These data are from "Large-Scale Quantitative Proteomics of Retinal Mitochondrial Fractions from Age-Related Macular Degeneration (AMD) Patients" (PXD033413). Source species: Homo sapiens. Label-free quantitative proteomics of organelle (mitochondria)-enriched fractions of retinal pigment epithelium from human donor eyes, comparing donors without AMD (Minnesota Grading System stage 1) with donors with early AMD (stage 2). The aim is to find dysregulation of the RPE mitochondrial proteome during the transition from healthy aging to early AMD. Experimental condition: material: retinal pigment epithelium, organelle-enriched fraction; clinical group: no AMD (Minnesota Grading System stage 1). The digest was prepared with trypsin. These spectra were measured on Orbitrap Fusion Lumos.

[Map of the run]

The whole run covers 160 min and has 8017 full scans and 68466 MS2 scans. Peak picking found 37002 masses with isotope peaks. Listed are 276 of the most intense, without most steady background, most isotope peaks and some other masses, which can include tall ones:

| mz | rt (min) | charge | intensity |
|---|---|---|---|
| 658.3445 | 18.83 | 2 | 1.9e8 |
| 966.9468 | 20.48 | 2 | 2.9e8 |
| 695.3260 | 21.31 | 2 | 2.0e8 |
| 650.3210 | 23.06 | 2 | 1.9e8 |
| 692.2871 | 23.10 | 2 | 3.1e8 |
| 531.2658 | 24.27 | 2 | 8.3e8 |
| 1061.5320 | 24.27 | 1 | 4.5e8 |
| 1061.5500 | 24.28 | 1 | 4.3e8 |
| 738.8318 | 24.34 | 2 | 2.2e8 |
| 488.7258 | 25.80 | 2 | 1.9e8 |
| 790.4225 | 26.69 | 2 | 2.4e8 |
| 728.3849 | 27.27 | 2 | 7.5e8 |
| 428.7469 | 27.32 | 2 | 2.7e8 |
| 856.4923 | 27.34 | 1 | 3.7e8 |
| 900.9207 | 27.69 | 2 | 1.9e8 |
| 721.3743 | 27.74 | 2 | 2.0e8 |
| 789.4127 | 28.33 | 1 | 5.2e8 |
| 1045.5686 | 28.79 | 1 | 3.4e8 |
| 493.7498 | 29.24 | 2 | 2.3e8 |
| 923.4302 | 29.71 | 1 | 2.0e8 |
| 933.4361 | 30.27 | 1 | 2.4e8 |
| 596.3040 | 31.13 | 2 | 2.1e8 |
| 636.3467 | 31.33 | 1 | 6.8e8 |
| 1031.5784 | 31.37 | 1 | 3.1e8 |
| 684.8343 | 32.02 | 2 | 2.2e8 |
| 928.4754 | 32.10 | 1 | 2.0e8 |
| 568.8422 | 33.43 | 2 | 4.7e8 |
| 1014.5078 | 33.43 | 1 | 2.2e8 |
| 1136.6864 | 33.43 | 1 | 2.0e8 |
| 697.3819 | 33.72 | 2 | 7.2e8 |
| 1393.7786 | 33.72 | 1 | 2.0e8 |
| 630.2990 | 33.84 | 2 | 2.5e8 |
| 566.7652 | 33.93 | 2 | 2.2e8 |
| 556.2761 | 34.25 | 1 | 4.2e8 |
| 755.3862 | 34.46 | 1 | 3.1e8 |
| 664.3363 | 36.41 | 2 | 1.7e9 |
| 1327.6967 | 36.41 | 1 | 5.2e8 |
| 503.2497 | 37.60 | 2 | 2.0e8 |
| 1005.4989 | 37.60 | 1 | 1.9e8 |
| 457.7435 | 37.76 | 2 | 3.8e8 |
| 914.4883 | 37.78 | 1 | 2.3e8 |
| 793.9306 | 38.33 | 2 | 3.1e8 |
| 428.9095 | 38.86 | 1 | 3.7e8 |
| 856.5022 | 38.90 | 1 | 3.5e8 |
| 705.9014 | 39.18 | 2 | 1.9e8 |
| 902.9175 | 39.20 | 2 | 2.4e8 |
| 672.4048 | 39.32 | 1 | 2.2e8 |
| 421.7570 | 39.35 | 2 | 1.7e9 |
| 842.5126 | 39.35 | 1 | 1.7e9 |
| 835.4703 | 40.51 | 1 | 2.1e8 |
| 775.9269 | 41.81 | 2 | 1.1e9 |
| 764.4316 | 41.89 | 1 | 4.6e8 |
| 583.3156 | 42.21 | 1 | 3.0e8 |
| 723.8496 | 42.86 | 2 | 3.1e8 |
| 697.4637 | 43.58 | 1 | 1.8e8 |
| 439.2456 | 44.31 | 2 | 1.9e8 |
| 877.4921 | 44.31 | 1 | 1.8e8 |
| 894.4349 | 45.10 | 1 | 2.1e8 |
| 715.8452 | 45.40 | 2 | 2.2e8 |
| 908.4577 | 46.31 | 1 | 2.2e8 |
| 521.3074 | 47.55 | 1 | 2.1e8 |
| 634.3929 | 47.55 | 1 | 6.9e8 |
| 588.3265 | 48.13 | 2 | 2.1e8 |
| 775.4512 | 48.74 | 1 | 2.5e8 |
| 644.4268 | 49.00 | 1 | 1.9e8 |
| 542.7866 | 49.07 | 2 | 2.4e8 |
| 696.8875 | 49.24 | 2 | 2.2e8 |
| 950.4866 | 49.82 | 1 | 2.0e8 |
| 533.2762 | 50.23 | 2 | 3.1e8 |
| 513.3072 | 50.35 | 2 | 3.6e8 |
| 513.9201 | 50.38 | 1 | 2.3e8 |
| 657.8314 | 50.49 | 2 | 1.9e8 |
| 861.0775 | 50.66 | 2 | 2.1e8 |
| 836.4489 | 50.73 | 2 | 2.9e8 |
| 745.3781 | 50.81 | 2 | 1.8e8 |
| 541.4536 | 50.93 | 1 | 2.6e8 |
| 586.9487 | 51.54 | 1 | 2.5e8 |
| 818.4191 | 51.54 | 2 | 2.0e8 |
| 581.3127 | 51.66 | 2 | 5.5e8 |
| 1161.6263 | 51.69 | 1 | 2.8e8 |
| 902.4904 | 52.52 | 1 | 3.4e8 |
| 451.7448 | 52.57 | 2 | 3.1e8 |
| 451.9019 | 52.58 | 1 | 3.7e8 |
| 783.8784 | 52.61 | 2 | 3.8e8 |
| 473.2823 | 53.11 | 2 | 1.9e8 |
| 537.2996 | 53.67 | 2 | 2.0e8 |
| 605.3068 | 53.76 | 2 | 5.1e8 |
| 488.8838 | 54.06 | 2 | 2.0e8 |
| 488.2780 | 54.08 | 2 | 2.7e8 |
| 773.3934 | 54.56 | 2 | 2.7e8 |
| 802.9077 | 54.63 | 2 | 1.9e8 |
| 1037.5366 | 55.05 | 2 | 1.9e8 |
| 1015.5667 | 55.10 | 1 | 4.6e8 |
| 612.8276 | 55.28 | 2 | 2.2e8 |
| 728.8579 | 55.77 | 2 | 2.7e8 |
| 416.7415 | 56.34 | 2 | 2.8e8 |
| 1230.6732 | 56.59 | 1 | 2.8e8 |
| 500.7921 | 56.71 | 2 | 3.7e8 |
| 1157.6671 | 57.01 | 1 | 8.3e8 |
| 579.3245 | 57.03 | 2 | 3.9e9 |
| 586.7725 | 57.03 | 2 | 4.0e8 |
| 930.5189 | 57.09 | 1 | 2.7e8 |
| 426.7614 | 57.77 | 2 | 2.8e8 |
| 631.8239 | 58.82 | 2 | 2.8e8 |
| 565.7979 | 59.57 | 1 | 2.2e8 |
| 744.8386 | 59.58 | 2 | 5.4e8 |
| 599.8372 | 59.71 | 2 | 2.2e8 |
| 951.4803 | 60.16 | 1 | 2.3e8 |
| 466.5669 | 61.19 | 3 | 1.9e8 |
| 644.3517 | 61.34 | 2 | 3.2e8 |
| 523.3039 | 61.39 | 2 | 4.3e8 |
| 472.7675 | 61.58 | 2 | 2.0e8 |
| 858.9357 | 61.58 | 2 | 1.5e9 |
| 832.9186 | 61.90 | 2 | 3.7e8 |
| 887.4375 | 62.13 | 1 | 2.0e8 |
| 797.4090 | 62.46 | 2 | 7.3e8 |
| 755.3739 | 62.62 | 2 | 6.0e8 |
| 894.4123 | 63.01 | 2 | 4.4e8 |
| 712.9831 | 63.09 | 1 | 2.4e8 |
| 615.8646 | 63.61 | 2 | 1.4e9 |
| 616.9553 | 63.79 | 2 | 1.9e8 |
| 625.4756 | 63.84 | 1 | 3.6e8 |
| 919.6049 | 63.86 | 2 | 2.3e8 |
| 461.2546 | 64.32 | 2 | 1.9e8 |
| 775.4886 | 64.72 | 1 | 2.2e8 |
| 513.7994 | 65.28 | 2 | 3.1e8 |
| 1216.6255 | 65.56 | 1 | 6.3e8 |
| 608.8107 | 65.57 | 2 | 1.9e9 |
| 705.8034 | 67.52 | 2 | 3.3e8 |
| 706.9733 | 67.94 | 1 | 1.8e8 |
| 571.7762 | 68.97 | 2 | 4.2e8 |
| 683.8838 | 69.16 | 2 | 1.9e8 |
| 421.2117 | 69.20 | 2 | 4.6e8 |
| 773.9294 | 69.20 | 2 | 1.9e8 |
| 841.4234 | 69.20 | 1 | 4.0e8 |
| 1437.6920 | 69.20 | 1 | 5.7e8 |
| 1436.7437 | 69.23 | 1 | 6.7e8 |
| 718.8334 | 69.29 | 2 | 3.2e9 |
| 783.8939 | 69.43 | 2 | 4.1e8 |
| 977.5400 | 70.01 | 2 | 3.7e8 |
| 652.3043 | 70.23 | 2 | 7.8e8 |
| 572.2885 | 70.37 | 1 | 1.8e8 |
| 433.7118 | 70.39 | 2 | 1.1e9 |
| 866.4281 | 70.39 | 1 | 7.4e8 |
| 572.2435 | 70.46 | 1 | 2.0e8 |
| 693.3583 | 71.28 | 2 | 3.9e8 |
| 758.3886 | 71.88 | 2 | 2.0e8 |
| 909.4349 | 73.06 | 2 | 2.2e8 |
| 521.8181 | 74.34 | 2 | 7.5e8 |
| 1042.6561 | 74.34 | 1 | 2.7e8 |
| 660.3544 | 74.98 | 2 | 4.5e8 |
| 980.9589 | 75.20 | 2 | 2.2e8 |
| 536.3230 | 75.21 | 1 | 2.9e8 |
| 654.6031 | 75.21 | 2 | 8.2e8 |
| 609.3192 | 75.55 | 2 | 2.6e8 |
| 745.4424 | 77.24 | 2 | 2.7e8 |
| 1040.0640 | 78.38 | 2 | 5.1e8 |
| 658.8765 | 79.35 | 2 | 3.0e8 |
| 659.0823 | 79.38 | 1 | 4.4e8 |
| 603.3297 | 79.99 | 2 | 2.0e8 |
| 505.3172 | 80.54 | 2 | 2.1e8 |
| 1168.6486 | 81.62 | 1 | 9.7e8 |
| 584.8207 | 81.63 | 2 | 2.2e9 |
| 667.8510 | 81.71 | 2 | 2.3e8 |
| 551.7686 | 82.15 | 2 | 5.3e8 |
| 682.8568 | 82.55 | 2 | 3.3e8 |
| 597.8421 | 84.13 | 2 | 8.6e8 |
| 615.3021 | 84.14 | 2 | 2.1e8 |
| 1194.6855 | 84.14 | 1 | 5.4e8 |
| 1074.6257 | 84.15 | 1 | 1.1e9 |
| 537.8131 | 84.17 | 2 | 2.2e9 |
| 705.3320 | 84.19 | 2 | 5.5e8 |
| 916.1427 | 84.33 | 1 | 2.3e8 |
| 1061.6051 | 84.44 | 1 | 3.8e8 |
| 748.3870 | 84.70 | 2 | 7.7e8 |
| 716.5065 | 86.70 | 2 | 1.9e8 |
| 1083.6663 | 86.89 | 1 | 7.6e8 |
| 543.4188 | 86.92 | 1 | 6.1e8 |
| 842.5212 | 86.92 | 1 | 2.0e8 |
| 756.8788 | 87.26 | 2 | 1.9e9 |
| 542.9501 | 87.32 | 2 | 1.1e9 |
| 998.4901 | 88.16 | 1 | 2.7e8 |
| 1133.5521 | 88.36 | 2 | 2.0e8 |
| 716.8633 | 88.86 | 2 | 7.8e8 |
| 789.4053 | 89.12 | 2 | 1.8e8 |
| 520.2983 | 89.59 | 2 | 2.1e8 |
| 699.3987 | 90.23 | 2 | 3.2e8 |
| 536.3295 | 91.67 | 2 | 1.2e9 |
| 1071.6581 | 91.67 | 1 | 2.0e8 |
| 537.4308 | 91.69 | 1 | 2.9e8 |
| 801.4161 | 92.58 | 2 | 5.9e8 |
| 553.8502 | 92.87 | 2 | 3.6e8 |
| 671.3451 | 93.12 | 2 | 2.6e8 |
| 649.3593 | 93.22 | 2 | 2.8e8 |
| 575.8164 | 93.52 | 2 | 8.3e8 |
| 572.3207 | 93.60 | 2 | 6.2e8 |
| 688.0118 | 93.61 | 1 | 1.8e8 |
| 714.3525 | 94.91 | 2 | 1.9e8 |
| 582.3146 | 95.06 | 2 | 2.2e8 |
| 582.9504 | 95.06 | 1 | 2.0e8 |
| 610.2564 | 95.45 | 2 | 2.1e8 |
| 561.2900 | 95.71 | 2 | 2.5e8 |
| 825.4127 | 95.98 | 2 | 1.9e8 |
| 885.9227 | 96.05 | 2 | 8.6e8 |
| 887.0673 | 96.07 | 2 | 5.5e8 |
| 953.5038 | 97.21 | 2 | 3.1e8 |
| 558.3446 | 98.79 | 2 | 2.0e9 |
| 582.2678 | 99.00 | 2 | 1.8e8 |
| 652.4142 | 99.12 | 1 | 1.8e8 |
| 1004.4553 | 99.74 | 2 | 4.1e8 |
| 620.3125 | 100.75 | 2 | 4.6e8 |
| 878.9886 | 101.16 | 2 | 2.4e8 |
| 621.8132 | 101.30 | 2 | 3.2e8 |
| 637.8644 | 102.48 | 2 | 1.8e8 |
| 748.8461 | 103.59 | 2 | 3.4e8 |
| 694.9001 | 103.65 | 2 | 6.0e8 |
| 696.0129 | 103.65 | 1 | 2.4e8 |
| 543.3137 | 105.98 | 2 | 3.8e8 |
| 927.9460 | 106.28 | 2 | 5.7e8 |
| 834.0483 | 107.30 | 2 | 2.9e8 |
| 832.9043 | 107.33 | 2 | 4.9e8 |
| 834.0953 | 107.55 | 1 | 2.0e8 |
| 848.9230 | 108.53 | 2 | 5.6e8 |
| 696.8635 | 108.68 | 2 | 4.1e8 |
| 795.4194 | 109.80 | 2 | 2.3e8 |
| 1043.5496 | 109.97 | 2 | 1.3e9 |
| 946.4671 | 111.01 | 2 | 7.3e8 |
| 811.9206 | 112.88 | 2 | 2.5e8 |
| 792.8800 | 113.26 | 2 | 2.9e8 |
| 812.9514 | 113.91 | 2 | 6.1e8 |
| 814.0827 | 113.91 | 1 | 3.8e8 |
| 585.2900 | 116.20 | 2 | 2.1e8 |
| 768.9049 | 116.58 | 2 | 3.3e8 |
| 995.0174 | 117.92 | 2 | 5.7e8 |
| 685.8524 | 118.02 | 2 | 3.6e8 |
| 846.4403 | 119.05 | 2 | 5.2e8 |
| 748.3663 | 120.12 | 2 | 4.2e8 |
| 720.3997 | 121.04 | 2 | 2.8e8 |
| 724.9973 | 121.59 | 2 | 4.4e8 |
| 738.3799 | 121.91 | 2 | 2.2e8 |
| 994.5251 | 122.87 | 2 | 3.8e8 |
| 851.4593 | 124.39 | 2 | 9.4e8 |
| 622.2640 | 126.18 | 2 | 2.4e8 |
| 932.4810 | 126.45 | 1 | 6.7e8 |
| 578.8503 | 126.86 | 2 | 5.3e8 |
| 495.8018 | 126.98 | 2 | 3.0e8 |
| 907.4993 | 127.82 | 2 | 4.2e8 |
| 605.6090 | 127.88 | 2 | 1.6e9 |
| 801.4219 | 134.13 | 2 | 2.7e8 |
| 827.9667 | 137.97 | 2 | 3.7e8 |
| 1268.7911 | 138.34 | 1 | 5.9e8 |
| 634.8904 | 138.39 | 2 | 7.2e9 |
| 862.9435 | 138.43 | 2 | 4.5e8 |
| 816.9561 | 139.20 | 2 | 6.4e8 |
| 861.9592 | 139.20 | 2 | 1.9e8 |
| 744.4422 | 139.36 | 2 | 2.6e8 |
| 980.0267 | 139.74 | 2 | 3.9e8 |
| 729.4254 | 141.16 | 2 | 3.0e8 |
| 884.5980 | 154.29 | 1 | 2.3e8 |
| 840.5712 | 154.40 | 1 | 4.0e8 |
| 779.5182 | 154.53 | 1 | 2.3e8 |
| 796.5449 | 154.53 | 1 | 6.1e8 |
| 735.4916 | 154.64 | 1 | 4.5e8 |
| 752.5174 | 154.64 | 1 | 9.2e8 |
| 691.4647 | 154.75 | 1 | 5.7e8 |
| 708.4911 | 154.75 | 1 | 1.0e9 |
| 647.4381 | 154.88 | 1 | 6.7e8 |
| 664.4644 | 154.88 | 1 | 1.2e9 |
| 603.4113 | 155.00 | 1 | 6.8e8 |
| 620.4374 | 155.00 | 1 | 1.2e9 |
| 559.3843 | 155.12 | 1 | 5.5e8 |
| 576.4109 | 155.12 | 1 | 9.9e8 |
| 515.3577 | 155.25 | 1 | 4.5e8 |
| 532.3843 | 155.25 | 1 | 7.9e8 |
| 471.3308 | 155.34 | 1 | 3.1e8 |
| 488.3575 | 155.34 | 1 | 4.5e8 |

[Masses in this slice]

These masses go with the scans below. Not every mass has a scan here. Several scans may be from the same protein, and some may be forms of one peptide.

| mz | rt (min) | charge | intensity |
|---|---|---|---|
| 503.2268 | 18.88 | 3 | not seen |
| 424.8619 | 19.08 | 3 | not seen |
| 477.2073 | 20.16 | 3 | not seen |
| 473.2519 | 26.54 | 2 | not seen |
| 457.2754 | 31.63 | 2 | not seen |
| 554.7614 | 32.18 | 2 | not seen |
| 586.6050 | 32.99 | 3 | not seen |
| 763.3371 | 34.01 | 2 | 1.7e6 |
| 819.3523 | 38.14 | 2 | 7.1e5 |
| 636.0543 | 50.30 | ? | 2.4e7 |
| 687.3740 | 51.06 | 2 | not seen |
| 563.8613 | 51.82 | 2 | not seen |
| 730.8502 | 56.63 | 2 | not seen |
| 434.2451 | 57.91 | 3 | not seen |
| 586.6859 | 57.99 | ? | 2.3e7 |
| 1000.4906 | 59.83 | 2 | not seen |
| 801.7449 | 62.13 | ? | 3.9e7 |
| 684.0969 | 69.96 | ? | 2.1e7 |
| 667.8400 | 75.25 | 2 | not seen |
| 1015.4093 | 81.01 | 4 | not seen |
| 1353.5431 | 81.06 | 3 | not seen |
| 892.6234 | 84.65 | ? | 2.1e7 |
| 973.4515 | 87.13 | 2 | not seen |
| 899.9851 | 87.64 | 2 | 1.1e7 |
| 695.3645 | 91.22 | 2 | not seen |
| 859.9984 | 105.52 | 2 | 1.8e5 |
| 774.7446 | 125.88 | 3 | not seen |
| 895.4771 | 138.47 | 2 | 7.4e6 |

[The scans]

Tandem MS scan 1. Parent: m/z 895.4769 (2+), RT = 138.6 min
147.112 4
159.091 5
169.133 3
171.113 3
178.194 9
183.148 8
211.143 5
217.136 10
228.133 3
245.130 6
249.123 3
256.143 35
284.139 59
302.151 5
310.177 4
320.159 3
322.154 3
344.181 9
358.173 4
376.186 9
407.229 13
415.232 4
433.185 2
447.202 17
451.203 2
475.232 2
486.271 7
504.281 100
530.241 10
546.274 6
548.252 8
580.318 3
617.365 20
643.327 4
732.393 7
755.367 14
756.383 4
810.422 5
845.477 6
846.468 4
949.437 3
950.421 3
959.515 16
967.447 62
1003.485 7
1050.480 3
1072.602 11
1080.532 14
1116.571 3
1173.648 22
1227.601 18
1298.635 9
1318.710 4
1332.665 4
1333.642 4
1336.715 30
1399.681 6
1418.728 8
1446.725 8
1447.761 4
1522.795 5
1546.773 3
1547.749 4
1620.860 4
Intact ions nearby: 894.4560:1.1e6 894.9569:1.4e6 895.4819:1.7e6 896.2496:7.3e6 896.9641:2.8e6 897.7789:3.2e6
Peak labels: 147.112 y1, 310.177 y2, 407.229 y3, 504.281 y4, 617.365 y5, 732.393 y6, 845.477 y7, 959.515 y8, 1072.602 y9, 1173.648 y10, 1336.715 y11, 1522.795 y12, 810.422 y13++, 171.113 b2, 486.271 y4-H2O, 1318.710 y11-H2O, 358.173 PPY internal, 447.202 PWY internal, 546.274 VPWY internal, 548.252 PWYT internal, 159.091 immonium W
Best hit: AVPWYTINLDLPPYK [99%]

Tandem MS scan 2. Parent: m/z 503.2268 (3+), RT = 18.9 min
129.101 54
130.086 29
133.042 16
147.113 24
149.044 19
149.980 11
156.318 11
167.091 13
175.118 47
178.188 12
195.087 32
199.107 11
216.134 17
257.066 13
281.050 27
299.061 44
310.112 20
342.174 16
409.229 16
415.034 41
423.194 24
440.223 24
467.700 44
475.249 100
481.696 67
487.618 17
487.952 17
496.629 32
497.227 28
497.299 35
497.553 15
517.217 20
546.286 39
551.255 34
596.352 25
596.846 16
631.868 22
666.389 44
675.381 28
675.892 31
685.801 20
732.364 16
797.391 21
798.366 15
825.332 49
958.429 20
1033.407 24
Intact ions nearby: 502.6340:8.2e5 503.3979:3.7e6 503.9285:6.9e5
Peak labels: 147.113 y1, 475.249 y5, 546.286 y6, 342.174 y7++, 797.391 y9, 685.801 y14++, 195.087 b2, 310.112 b3, 423.194 b4, 551.255 b5, 825.332 b8, 481.696 b9++, 1033.407 b10, 517.217 b10++, 129.101 y1-H2O, 130.086 y1-NH3, 216.134 y2-H2O, 167.091 a2, 497.227 p-H2O+++, 497.553 p-NH3+++, 133.042 immonium C(cam)
Best hit: HGDIQC(+57.02)GGHAPGSSK [99%]

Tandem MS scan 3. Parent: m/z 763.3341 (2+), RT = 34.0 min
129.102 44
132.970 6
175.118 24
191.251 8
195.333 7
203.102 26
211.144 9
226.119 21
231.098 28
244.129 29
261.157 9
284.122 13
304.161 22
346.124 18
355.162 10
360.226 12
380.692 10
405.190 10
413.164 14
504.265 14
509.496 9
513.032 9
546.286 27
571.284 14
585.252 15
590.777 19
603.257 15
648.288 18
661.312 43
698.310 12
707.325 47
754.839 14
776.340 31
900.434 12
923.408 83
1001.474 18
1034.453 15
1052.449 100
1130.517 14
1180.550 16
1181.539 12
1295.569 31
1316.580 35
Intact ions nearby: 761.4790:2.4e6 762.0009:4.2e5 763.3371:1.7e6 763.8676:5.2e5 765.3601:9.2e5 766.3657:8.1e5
Peak labels: 175.118 y1, 304.161 y2, 546.286 y4, 661.312 y5, 776.340 y6, 923.408 y7, 1052.449 y8, 1180.550 y9, 590.777 y9++, 1295.569 y10, 648.288 y10++, 231.098 b2, 346.124 b3, 603.257 b5, 585.252 b5-H2O, 203.102 a2, 244.129 DK internal
Best hit: TEDKEFDDLEER [99%]
Further peaks fit a co-eluting peptide: IPGEETDTIQHMR, charge 2, m/z 763.87; its peaks: 211.144 b2, 900.434 y7, 1001.474 y8, 1130.517 y9, 1316.580 y11

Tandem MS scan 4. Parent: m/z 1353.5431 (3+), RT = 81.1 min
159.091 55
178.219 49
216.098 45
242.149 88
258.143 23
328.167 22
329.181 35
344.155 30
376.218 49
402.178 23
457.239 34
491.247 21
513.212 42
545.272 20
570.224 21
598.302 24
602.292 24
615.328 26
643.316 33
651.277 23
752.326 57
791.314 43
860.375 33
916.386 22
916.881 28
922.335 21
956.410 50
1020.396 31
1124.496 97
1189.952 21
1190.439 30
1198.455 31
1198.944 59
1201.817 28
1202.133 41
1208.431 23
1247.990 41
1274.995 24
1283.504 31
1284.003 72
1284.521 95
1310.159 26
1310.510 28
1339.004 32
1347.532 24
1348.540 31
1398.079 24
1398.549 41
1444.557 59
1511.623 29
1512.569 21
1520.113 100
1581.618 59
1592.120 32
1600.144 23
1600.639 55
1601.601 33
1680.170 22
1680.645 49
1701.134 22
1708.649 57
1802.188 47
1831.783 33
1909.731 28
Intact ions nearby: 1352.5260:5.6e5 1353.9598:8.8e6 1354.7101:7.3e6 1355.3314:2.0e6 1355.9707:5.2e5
Peak labels: 376.218 y3, 491.247 y4, 651.277 y5, 752.326 y6, 956.410 y8, 1124.496 y10, 1284.521 y11, 1444.557 y12, 1581.618 y13, 791.314 y13++, 1831.783 y15, 916.386 y15++, 1198.455 y19++, 1247.990 y20++, 1283.504 y21++, 1347.532 y22++, 1398.079 y23++, 1520.113 y25++, 1600.144 y26++, 1680.170 y27++, 1708.649 y28++, 242.149 b2, 329.181 b3, 457.239 b5, 643.316 b6, 860.375 b8, 1020.396 b9, 258.143 y2-NH3, 1189.952 y19-NH3++, 1274.995 y21-NH3++, 1339.004 y22-NH3++, 1511.623 y25-NH3++, 1348.540 b12-NH3, 615.328 a6, 216.098 QS internal, 344.155 QSGA internal, 402.178 SGAW internal, 545.272 PFTQA internal, 159.091 immonium W, 916.881 y15++ iso1, 1284.003 y21++ iso1, 1600.639 y26++ iso1
Best hit: LQSGAWGC(+57.02)C(+57.02)PFTQAVC(+57.02)C(+57.02)EDHIHC(+57.02)C(+57.02)PAGFTC(+57.02)DTQK [99%]

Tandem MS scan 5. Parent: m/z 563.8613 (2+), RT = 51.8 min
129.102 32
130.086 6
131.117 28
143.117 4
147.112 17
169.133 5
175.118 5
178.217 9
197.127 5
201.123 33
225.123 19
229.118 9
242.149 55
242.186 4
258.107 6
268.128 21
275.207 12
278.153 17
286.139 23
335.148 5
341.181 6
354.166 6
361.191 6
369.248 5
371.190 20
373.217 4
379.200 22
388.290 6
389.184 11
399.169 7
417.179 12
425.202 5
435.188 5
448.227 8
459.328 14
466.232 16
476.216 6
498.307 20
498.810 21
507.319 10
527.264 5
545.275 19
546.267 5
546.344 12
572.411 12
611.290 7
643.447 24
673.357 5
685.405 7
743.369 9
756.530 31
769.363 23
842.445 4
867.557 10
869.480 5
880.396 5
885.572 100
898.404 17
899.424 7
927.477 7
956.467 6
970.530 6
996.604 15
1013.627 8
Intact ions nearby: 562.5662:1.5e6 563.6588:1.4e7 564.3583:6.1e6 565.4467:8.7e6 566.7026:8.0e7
Peak labels: 147.112 y1, 275.207 y2, 388.290 y3, 459.328 y4, 572.411 y5, 643.447 y6, 756.530 y7, 885.572 y8, 1013.627 y9, 507.319 y9++, 242.149 b2, 371.190 b3, 129.102 y1-H2O, 130.086 y1-NH3, 867.557 y8-H2O, 996.604 y9-NH3, 498.810 y9-NH3++, 225.123 b2-NH3, 354.166 b3-NH3, 242.186 LK internal, 258.107 QE internal, 369.248 LALA internal
Best hit: LQELALALKK [99%]

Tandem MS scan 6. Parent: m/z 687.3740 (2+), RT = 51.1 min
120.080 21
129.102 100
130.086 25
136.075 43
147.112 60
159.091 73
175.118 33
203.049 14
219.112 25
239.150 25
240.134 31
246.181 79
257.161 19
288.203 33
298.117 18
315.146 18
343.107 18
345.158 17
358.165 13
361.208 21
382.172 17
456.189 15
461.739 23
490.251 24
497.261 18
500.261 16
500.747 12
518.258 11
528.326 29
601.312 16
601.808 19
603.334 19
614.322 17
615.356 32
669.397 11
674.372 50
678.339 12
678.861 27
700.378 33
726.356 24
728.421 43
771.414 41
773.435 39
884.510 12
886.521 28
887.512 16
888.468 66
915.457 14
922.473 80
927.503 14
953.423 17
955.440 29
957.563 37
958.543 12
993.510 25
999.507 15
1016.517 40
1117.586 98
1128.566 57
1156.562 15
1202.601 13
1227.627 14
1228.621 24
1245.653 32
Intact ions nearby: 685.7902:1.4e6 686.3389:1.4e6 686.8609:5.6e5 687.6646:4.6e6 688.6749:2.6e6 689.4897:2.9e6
Peak labels: 147.112 y1, 246.181 y2, 361.208 y3, 490.251 y4, 603.334 y5, 674.372 y6, 773.435 y7, 886.521 y8, 957.563 y9, 1117.586 y10, 1245.653 y11, 257.161 b2, 601.312 b5, 700.378 b6, 771.414 b7, 884.510 b8, 1128.566 b10, 1227.627 b11, 614.322 b11++, 129.102 y1-H2O, 130.086 y1-NH3, 1228.621 y11-NH3, 239.150 b2-H2O, 240.134 b2-NH3, 678.861 p-NH3++, 345.158 C(+57.02)AL internal
Best hit: KQC(+57.02)ALVALEDVK [99%]
Further peaks fit a co-eluting peptide: AFYAPVHADDLR, charge 2, m/z 687.84; its peaks: 175.118 y1, 219.112 b2, 288.203 y2, 518.258 y4, 726.356 y6, 922.473 y8, 993.510 y9

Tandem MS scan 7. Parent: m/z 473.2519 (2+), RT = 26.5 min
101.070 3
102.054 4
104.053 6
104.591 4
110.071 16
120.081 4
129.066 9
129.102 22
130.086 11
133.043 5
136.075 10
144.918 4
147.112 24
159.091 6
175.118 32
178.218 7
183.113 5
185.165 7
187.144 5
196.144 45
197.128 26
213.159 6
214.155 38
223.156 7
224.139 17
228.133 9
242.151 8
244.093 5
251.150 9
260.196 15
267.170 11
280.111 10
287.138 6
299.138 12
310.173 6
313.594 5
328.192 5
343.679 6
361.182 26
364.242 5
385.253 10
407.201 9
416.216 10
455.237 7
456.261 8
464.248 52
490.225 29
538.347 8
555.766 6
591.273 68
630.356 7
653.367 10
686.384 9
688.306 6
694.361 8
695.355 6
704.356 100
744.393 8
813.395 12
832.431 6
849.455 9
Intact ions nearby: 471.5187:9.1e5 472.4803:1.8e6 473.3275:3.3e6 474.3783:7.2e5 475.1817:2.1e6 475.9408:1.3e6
Peak labels: 175.118 y1, 361.182 y3, 490.225 y4, 591.273 y5, 704.356 y6, 242.151 b2, 287.138 y2-NH3, 343.679 y6-H2O++, 224.139 b2-H2O, 101.070 a1, 214.155 a2, 464.248 p-H2O++, 102.054 immonium E
Best hit: QILTEGER [99%]

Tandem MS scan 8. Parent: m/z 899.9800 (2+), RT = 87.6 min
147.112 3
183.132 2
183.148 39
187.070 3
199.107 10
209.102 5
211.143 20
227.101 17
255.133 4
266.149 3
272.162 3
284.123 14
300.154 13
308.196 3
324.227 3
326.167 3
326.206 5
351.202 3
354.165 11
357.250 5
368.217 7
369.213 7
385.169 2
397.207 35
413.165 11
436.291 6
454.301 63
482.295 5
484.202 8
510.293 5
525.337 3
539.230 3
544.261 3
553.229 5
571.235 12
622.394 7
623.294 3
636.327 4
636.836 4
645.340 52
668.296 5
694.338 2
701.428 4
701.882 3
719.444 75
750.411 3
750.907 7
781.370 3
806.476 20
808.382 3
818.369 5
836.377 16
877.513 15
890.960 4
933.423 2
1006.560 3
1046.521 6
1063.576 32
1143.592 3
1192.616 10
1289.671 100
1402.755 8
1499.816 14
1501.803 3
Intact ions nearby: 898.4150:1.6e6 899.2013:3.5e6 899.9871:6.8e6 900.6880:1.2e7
Peak labels: 147.112 y1, 357.250 y3, 454.301 y4, 525.337 y5, 622.394 y6, 719.444 y7, 806.476 y8, 877.513 y9, 1006.560 y10, 1063.576 y11, 1192.616 y12, 1289.671 y13, 645.340 y13++, 1402.755 y14, 701.882 y14++, 1499.816 y15, 750.411 y15++, 187.070 b2, 300.154 b3, 397.207 b4, 510.293 b5, 436.291 y4-H2O, 636.327 y13-H2O++, 272.162 a3, 369.213 a4, 482.295 a5, 183.148 IP-CO internal, 199.107 PE-CO internal, 211.143 IP internal, 227.101 PE internal, 266.149 PPA internal, 284.123 PEG internal, 308.196 PLP internal, 324.227 IPL internal, 385.169 EASP internal, 413.165 PEGE internal, 484.202 PEGEA internal, 571.235 PEGEAS internal
Best hit: ADIPLPEGEASPPAPPLK [99%]

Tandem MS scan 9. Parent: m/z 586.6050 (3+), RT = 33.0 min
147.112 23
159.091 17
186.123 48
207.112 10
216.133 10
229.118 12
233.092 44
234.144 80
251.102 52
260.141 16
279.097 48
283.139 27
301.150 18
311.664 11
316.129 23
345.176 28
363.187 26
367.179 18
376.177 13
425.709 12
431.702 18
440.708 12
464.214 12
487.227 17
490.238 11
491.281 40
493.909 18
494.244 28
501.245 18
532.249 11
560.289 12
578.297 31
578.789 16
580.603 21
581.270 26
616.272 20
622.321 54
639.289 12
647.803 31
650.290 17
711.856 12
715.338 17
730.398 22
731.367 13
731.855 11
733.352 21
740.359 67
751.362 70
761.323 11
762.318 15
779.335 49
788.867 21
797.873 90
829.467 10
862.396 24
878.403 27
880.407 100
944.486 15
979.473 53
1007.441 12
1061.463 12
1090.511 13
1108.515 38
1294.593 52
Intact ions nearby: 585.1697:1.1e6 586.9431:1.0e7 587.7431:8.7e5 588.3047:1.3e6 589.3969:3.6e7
Peak labels: 147.112 y1, 234.144 y2, 363.187 y3, 491.281 y4, 622.321 y5, 311.664 y5++, 751.362 y6, 880.407 y7, 440.708 y7++, 979.473 y8, 490.238 y8++, 1108.515 y9, 1294.593 y10, 647.803 y10++, 740.359 y12++, 493.909 y12+++, 797.873 y13++, 532.249 y13+++, 279.097 b2, 464.214 b4, 650.290 b5, 779.335 b6, 878.403 b7, 1007.441 b8, 216.133 y2-H2O, 345.176 y3-H2O, 733.352 y6-H2O, 367.179 y6-H2O++, 862.396 y7-H2O, 431.702 y7-H2O++, 1090.511 y9-H2O, 639.289 y10-NH3++, 788.867 y13-H2O++, 761.323 b6-H2O, 251.102 a2, 580.603 p-H2O+++, 186.123 GK internal, 229.118 EV internal, 260.141 MK internal, 301.150 DGK internal, 316.129 WE internal, 487.227 DGKW internal, 501.245 GKWE internal, 159.091 immonium W, 494.244 y12+++ iso1
Best hit: YDGKWEVEEMKESK [99%]

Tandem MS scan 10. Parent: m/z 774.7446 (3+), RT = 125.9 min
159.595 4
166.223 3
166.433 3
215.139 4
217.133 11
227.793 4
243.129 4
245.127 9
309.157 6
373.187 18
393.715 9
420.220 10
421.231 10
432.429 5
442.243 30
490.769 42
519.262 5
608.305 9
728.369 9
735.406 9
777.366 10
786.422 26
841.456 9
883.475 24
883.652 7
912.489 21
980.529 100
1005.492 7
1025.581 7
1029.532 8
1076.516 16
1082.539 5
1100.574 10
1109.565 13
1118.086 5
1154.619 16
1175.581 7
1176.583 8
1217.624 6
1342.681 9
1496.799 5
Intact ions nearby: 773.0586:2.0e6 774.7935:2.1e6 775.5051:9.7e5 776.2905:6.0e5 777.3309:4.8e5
Peak labels: 519.262 y4, 786.422 y7, 393.715 y7++, 883.475 y8, 442.243 y8++, 980.529 y9, 490.769 y9++, 1109.565 y10, 608.305 b7, 1029.532 b12, 1100.574 b13, 1342.681 b15, 309.157 PGPG internal, 420.220 PPGPA internal
Best hit: TSPPGPAPGPGLALEPPPGLASWR [90%]

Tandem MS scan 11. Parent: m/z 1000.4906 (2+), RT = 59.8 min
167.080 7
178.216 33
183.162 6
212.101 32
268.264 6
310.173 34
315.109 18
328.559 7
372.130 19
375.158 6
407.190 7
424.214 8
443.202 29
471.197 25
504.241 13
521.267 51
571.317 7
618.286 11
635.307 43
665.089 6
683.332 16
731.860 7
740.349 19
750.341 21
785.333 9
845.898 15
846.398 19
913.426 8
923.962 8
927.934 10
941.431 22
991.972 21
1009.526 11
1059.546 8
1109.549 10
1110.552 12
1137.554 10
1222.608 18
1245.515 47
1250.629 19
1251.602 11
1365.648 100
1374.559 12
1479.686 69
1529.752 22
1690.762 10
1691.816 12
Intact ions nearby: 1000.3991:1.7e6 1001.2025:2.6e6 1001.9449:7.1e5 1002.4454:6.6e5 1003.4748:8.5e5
Peak labels: 310.173 y2, 424.214 y3, 521.267 y4, 635.307 y5, 750.341 y6, 1059.546 y9, 1529.752 y12, 315.109 b3, 372.130 b4, 471.197 b5, 785.333 b7, 941.431 b8, 1137.554 b10, 1250.629 b11, 1365.648 b12, 683.332 b12++, 1479.686 b13, 740.349 b13++, 845.898 b15++, 407.190 y3-NH3, 504.241 y4-NH3, 618.286 y5-NH3, 846.398 y7-NH3, 443.202 a5, 1109.549 a10, 991.972 p-NH3++, 212.101 NP internal, 1110.552 a10 iso1
Best hit: PGC(+57.02)GVWQRPVIDNPNYK [99%]

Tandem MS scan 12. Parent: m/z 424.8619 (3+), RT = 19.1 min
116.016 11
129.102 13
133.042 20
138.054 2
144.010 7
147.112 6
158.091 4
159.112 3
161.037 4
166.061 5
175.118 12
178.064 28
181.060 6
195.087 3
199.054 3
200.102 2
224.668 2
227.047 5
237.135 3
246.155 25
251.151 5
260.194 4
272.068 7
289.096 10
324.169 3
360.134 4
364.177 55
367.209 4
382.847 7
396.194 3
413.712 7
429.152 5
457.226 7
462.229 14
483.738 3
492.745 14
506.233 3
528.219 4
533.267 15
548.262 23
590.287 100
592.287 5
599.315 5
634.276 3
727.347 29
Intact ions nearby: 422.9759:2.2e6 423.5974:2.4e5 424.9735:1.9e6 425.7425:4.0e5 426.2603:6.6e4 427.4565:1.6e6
Peak labels: 175.118 y1, 246.155 y2, 462.229 y4, 533.267 y5, 590.287 y6, 727.347 y7, 364.177 y7++, 413.712 y8++, 457.226 y9++, 492.745 y10++, 289.096 b2, 360.134 b3, 158.091 y1-NH3, 483.738 y10-H2O++, 548.262 y11-NH3++, 272.068 b2-NH3, 429.152 b4-H2O, 528.219 b5-H2O, 133.042 a1, 195.087 HG internal, 200.102 QA internal, 237.135 VH internal, 324.169 SVH internal
Best hit: C(+57.02)QASVHGASEAR [99%]

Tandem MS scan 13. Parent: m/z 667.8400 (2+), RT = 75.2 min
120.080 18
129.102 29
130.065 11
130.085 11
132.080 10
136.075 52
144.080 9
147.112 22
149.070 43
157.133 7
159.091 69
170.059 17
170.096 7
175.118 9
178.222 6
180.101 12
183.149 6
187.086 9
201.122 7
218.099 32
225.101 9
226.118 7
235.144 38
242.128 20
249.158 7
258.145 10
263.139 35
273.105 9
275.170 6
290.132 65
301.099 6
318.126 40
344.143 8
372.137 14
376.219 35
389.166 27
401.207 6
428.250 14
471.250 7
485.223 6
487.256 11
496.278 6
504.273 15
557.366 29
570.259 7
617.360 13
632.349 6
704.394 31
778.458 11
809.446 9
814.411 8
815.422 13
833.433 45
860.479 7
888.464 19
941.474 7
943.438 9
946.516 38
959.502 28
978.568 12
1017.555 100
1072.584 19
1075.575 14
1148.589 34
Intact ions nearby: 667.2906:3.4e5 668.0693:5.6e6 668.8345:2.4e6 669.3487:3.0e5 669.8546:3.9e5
Peak labels: 147.112 y1, 275.170 y2, 376.219 y3, 504.273 y4, 617.360 y5, 704.394 y6, 833.433 y7, 946.516 y8, 1017.555 y9, 1148.589 y10, 318.126 b2, 389.166 b3, 129.102 y1-H2O, 130.085 y1-NH3, 258.145 y2-NH3, 815.422 y7-H2O, 290.132 a2, 201.122 SL internal, 159.091 immonium W
Best hit: WMALESLQTQK [99%]
Further peaks fit a co-eluting peptide: VYLATDDPSLLK, charge 2, m/z 667.86; its peaks: 263.139 b2, 557.366 y5, 888.464 y8, 959.502 y9, 1072.584 y10

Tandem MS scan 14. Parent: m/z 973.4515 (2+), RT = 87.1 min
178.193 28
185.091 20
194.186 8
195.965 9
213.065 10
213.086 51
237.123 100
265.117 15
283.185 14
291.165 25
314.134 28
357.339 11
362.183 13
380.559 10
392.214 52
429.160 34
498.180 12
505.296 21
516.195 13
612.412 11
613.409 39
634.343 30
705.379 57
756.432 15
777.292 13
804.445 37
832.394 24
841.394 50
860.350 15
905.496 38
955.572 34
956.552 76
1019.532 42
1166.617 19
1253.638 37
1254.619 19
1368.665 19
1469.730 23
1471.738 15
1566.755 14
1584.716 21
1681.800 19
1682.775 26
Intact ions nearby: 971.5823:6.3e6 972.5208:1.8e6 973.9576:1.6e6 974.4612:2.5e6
Peak labels: 291.165 y3, 392.214 y4, 505.296 y5, 634.343 y6, 705.379 y7, 804.445 y8, 905.496 y9, 1019.532 y10, 1166.617 y11, 1253.638 y12, 1368.665 y13, 1469.730 y14, 1584.716 y15, 1681.800 y16, 841.394 y16++, 265.117 b2, 1566.755 y15-H2O, 832.394 y16-H2O++, 237.123 a2, 185.091 PD-CO internal, 213.086 PD internal, 314.134 PDT internal, 429.160 PDTD internal, 516.195 PDTDS internal
Best hit: TYPDTDSFNTVAEITGSK [99%]

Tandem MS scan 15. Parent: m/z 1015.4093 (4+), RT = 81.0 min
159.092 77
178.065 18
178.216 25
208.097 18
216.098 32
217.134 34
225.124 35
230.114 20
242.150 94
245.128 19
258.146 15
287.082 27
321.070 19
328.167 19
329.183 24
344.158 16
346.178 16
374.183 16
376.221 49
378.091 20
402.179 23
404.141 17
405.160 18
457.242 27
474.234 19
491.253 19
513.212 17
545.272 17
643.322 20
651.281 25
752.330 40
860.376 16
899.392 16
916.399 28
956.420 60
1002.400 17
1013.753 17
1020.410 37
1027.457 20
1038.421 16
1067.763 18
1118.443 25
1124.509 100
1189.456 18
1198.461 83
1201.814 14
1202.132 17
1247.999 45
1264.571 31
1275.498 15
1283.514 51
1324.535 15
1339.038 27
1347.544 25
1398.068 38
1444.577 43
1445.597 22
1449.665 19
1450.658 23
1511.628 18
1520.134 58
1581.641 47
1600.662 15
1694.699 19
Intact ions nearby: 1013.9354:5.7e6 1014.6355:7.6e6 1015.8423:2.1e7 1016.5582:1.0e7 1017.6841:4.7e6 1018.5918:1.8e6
Same neutral mass as scan 4, in a different charge state and at about the same time. The peaks in common include scan 4's y13, y15++, y19++, y20++, y21++, y22++, y23++ and y25++.
Peak labels: 376.221 y3, 491.253 y4, 651.281 y5, 752.330 y6, 899.392 y7, 956.420 y8, 1027.457 y9, 1124.509 y10, 1444.577 y12, 1581.641 y13, 1694.699 y14, 916.399 y15++, 1038.421 y17++, 1118.443 y18++, 1198.461 y19++, 1247.999 y20++, 1283.514 y21++, 1347.544 y22++, 1398.068 y23++, 1520.134 y25++, 1013.753 y25+++, 242.150 b2, 329.183 b3, 457.242 b5, 643.322 b6, 860.376 b8, 1020.410 b9, 258.146 y2-NH3, 1189.456 y19-H2O++, 1339.038 y22-NH3++, 1511.628 y25-NH3++, 225.124 b2-NH3, 1002.400 b9-H2O, 216.098 QS internal, 217.134 PF-CO internal, 230.114 TQ internal, 245.128 PF internal, 321.070 C(+57.02)C(+57.02) internal, 328.167 PFT-H2O internal, 344.158 QSGA internal, 346.178 PFT internal, 378.091 GC(+57.02)C(+57.02) internal, 402.179 SGAW internal, 404.141 WGC(+57.02) internal, 405.160 C(+57.02)PF internal, 474.234 PFTQ internal, 545.272 PFTQA internal, 159.092 immonium W
Best hit: LQSGAWGC(+57.02)C(+57.02)PFTQAVC(+57.02)C(+57.02)EDHIHC(+57.02)C(+57.02)PAGFTC(+57.02)DTQK [99%]

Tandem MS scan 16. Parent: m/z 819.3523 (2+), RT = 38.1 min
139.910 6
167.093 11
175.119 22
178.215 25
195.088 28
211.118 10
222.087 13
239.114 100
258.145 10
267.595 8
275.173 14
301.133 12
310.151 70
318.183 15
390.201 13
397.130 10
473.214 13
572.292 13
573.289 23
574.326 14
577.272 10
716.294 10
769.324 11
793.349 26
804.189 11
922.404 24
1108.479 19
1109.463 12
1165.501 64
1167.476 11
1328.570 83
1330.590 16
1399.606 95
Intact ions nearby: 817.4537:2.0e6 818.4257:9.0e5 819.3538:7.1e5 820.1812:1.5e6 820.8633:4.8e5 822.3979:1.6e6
Peak labels: 175.119 y1, 577.272 y5, 793.349 y7, 922.404 y8, 1108.479 y9, 1165.501 y10, 1328.570 y11, 1399.606 y12, 239.114 b2, 310.151 b3, 473.214 b4, 211.118 a2
Best hit: THAYGWESEAAMER [99%]

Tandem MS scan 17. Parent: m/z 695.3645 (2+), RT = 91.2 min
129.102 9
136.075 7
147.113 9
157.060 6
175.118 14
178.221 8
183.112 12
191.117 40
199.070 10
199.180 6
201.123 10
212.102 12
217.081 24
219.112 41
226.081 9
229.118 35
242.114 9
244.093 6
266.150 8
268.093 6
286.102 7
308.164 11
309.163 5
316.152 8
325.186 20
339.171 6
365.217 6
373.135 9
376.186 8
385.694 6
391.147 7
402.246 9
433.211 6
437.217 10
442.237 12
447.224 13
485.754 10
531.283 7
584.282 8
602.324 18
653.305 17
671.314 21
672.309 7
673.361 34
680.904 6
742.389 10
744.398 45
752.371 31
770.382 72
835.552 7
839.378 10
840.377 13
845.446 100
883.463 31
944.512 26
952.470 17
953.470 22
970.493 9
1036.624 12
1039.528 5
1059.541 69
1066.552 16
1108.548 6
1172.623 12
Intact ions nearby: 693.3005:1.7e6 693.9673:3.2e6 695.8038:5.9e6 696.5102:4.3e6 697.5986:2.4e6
Peak labels: 147.113 y1, 365.217 y3, 839.378 y7, 952.470 y8, 212.102 b2, 325.186 b3, 129.102 y1-H2O, 308.164 b3-NH3
Best hit: NPLLITEEDAFK [90%]
Further peaks fit a co-eluting peptide: HGIEFSVISSSEV, charge 2, m/z 695.84; its peaks: 437.217 b4, 584.282 b5, 671.314 b6, 770.382 b7, 883.463 b8, 970.493 b9

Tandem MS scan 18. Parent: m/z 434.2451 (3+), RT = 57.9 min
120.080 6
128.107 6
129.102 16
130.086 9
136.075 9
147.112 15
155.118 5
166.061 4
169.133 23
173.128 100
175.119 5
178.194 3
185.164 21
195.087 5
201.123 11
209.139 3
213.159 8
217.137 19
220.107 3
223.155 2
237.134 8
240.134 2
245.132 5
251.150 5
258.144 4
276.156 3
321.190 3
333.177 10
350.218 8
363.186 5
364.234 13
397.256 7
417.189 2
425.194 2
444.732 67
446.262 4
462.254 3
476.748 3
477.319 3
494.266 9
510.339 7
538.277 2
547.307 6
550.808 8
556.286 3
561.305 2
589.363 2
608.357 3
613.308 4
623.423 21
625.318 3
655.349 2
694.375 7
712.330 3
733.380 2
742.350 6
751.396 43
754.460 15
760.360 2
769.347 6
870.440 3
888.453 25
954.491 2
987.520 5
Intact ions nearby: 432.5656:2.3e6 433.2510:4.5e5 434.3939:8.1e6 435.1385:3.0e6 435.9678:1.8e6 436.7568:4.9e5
Peak labels: 147.112 y1, 276.156 y2, 333.177 y3, 446.262 y4, 547.307 y5, 694.375 y6, 751.396 y7, 888.453 y8, 444.732 y8++, 987.520 y9, 494.266 y9++, 550.808 y10++, 201.123 b2, 129.102 y1-H2O, 130.086 y1-NH3, 258.144 y2-H2O, 733.380 y7-H2O, 870.440 y8-H2O, 173.128 a2, 185.164 VI-CO internal, 195.087 HG internal, 209.139 VH-CO internal, 213.159 VI internal, 237.134 VH internal, 350.218 IVH internal, 120.080 immonium F
Best hit: TVIVHGFTLGEK [99%]

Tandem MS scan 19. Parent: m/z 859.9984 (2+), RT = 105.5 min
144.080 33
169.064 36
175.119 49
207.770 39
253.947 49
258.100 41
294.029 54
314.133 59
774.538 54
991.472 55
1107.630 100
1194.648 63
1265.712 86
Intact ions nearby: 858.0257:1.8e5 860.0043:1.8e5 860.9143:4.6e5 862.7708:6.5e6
Peak labels: 175.119 y1, 1107.630 y9, 1194.648 y10, 1265.712 y11
Best hit: LLQVASPFLEPHLVR [90%]

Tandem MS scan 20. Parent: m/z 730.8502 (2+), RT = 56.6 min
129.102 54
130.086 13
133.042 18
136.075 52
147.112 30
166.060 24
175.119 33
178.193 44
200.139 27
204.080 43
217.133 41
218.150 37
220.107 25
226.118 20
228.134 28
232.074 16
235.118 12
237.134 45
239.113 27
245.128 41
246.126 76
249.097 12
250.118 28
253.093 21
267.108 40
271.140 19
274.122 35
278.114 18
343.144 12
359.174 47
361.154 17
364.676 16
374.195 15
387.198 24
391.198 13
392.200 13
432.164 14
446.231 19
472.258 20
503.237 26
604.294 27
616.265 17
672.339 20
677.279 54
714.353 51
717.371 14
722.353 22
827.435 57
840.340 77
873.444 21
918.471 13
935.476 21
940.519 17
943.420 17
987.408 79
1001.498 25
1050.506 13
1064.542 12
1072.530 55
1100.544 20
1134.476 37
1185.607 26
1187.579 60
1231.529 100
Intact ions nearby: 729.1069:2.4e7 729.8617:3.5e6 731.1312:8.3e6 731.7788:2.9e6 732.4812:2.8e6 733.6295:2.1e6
Peak labels: 175.119 y1, 387.198 y3, 714.353 y6, 827.435 y7, 940.519 y8, 1100.544 y9, 1187.579 y10, 274.122 b2, 361.154 b3, 343.144 b3-H2O, 133.042 a1, 246.126 a2
Best hit: C(+57.02)LSC(+57.02)ILAQQPDR [99%]
Further peaks fit a co-eluting peptide: C(+57.02)APFFYGGC(+57.02)GGNR, charge 2, m/z 731.80; its peaks: 232.074 b2, 677.279 y7, 840.340 y8, 987.408 y9, 1134.476 y10, 1231.529 y11

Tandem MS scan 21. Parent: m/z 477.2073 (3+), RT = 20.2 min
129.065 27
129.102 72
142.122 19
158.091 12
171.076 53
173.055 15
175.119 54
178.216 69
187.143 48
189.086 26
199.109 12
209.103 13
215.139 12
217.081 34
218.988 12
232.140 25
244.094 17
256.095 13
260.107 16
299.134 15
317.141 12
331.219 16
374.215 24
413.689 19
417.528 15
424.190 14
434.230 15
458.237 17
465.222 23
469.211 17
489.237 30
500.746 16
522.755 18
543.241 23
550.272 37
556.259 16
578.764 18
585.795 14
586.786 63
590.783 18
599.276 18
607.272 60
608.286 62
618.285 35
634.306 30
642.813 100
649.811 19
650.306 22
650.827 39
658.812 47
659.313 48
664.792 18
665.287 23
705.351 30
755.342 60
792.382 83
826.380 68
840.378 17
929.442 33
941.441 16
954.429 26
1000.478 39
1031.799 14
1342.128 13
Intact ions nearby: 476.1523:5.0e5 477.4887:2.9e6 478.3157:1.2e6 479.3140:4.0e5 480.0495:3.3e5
Peak labels: 175.119 y1, 374.215 y3, 489.237 y4, 618.285 y5, 755.342 y6, 826.380 y7, 413.689 y7++, 954.429 y8, 543.241 y9++, 578.764 y10++, 607.272 y11++, 664.792 y12++, 217.081 b2, 158.091 y1-NH3, 469.211 y8-NH3++, 256.095 b3-H2O, 189.086 a2, 244.094 DGA internal, 260.107 GAM internal
Best hit: TDGAMQAHEDAQR [99%]
Further peaks fit a co-eluting peptide: LTSQAHSSNTVER, charge 3, m/z 477.24; its peaks: 215.139 b2, 705.351 y6, 792.382 y7, 929.442 y8, 1000.478 y9

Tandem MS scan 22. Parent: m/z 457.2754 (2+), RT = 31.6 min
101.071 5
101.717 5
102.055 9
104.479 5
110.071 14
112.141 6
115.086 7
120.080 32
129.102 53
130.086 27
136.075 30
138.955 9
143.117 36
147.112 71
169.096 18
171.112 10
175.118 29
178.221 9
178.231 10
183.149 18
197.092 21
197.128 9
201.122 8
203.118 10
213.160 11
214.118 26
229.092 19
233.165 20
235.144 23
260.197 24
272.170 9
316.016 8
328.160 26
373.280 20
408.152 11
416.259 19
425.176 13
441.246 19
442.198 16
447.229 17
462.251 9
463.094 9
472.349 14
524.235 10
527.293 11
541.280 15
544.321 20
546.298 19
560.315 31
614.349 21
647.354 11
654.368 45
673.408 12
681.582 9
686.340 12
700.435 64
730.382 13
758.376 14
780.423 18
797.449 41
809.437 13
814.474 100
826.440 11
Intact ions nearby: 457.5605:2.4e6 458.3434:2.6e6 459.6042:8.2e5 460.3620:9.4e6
Peak labels: 147.112 y1, 260.197 y2, 373.280 y3, 472.349 y4, 700.435 y6, 814.474 y7, 214.118 b2, 328.160 b3, 442.198 b4, 541.280 b5, 654.368 b6, 129.102 y1-H2O, 130.086 y1-NH3, 797.449 y7-NH3, 197.092 b2-NH3, 425.176 b4-NH3, 213.160 VL internal, 229.092 NN internal, 441.246 NNVL internal
Best hit: VNNNVLIK [99%]

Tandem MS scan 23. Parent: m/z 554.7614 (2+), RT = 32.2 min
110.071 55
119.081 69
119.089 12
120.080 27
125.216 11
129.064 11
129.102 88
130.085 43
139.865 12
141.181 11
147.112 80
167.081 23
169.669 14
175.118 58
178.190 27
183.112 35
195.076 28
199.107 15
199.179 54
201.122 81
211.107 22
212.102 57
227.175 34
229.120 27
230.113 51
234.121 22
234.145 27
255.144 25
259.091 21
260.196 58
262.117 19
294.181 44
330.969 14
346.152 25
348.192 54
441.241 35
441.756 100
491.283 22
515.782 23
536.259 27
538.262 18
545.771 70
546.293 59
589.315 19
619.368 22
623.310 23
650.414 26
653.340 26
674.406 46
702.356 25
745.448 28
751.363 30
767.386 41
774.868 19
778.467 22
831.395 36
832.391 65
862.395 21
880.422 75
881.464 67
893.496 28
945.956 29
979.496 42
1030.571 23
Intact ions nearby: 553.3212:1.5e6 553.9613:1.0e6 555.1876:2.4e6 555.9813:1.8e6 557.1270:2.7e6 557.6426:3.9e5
Compared with scan 9, the neutral mass is about 649.28 Da lighter. Shared peaks include that scan's y1, y2, y4, y6 and y7. Moved by the same mass: that scan's b7 to 229.120 (b2 here).
Peak labels: 147.112 y1, 234.145 y2, 491.283 y4, 751.363 y6, 880.422 y7, 229.120 b2, 129.102 y1-H2O, 130.085 y1-NH3, 862.395 y7-H2O, 211.107 b2-H2O, 201.122 a2
Best hit: EVEEMKESK [98%]

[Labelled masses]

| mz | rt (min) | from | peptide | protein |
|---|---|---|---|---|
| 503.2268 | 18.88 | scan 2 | HGDIQC(+57.02)GGHAPGSSK | PLXNB2 |
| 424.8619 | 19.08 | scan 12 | C(+57.02)QASVHGASEAR | POMGNT2 |
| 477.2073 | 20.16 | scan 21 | TDGAMQAHEDAQR | CROCC |
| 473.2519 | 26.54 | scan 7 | QILTEGER | RFT1 |
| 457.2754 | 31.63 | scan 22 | VNNNVLIK | GDPD1 |
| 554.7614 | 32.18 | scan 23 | EVEEMKESK | CANX |
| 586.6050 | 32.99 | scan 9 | YDGKWEVEEMKESK | CANX |
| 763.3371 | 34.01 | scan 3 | TEDKEFDDLEER | ARHGEF37 |
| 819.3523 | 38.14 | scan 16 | THAYGWESEAAMER | NFS1 |
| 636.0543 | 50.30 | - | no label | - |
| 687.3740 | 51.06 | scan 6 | KQC(+57.02)ALVALEDVK | PFKFB2 |
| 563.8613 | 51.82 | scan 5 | LQELALALKK | TMEM120A |
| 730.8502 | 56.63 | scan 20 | C(+57.02)LSC(+57.02)ILAQQPDR | TRADD |
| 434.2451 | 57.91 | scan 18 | TVIVHGFTLGEK | IARS2 |
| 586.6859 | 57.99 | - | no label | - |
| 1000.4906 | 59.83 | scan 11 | PGC(+57.02)GVWQRPVIDNPNYK | CANX |
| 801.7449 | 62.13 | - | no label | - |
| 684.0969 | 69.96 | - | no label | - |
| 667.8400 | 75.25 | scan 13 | WMALESLQTQK | MET |
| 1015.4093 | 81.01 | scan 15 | LQSGAWGC(+57.02)C(+57.02)PFTQAVC(+57.02)C(+57.02)EDHIHC(+57.02)C(+57.02)PAGFTC(+57.02)DTQK | GRN |
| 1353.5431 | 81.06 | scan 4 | LQSGAWGC(+57.02)C(+57.02)PFTQAVC(+57.02)C(+57.02)EDHIHC(+57.02)C(+57.02)PAGFTC(+57.02)DTQK | GRN |
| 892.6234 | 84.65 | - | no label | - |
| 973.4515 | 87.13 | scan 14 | TYPDTDSFNTVAEITGSK | CPQ |
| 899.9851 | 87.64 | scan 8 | ADIPLPEGEASPPAPPLK | ATP6V0A2 |
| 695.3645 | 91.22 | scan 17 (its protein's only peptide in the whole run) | NPLLITEEDAFK | SWAP70 (rests on one peptide) |
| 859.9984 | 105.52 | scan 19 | LLQVASPFLEPHLVR | NUP155 |
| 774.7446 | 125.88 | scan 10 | TSPPGPAPGPGLALEPPPGLASWR | NUDT19 |
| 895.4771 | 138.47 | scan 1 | AVPWYTINLDLPPYK | ASAH1 |

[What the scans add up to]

- Scans 9, 11 and 23: 3 peptides of Calnexin (CANX, P27824). These scans cover residues 100-113 and 364-380 of its 592 residues.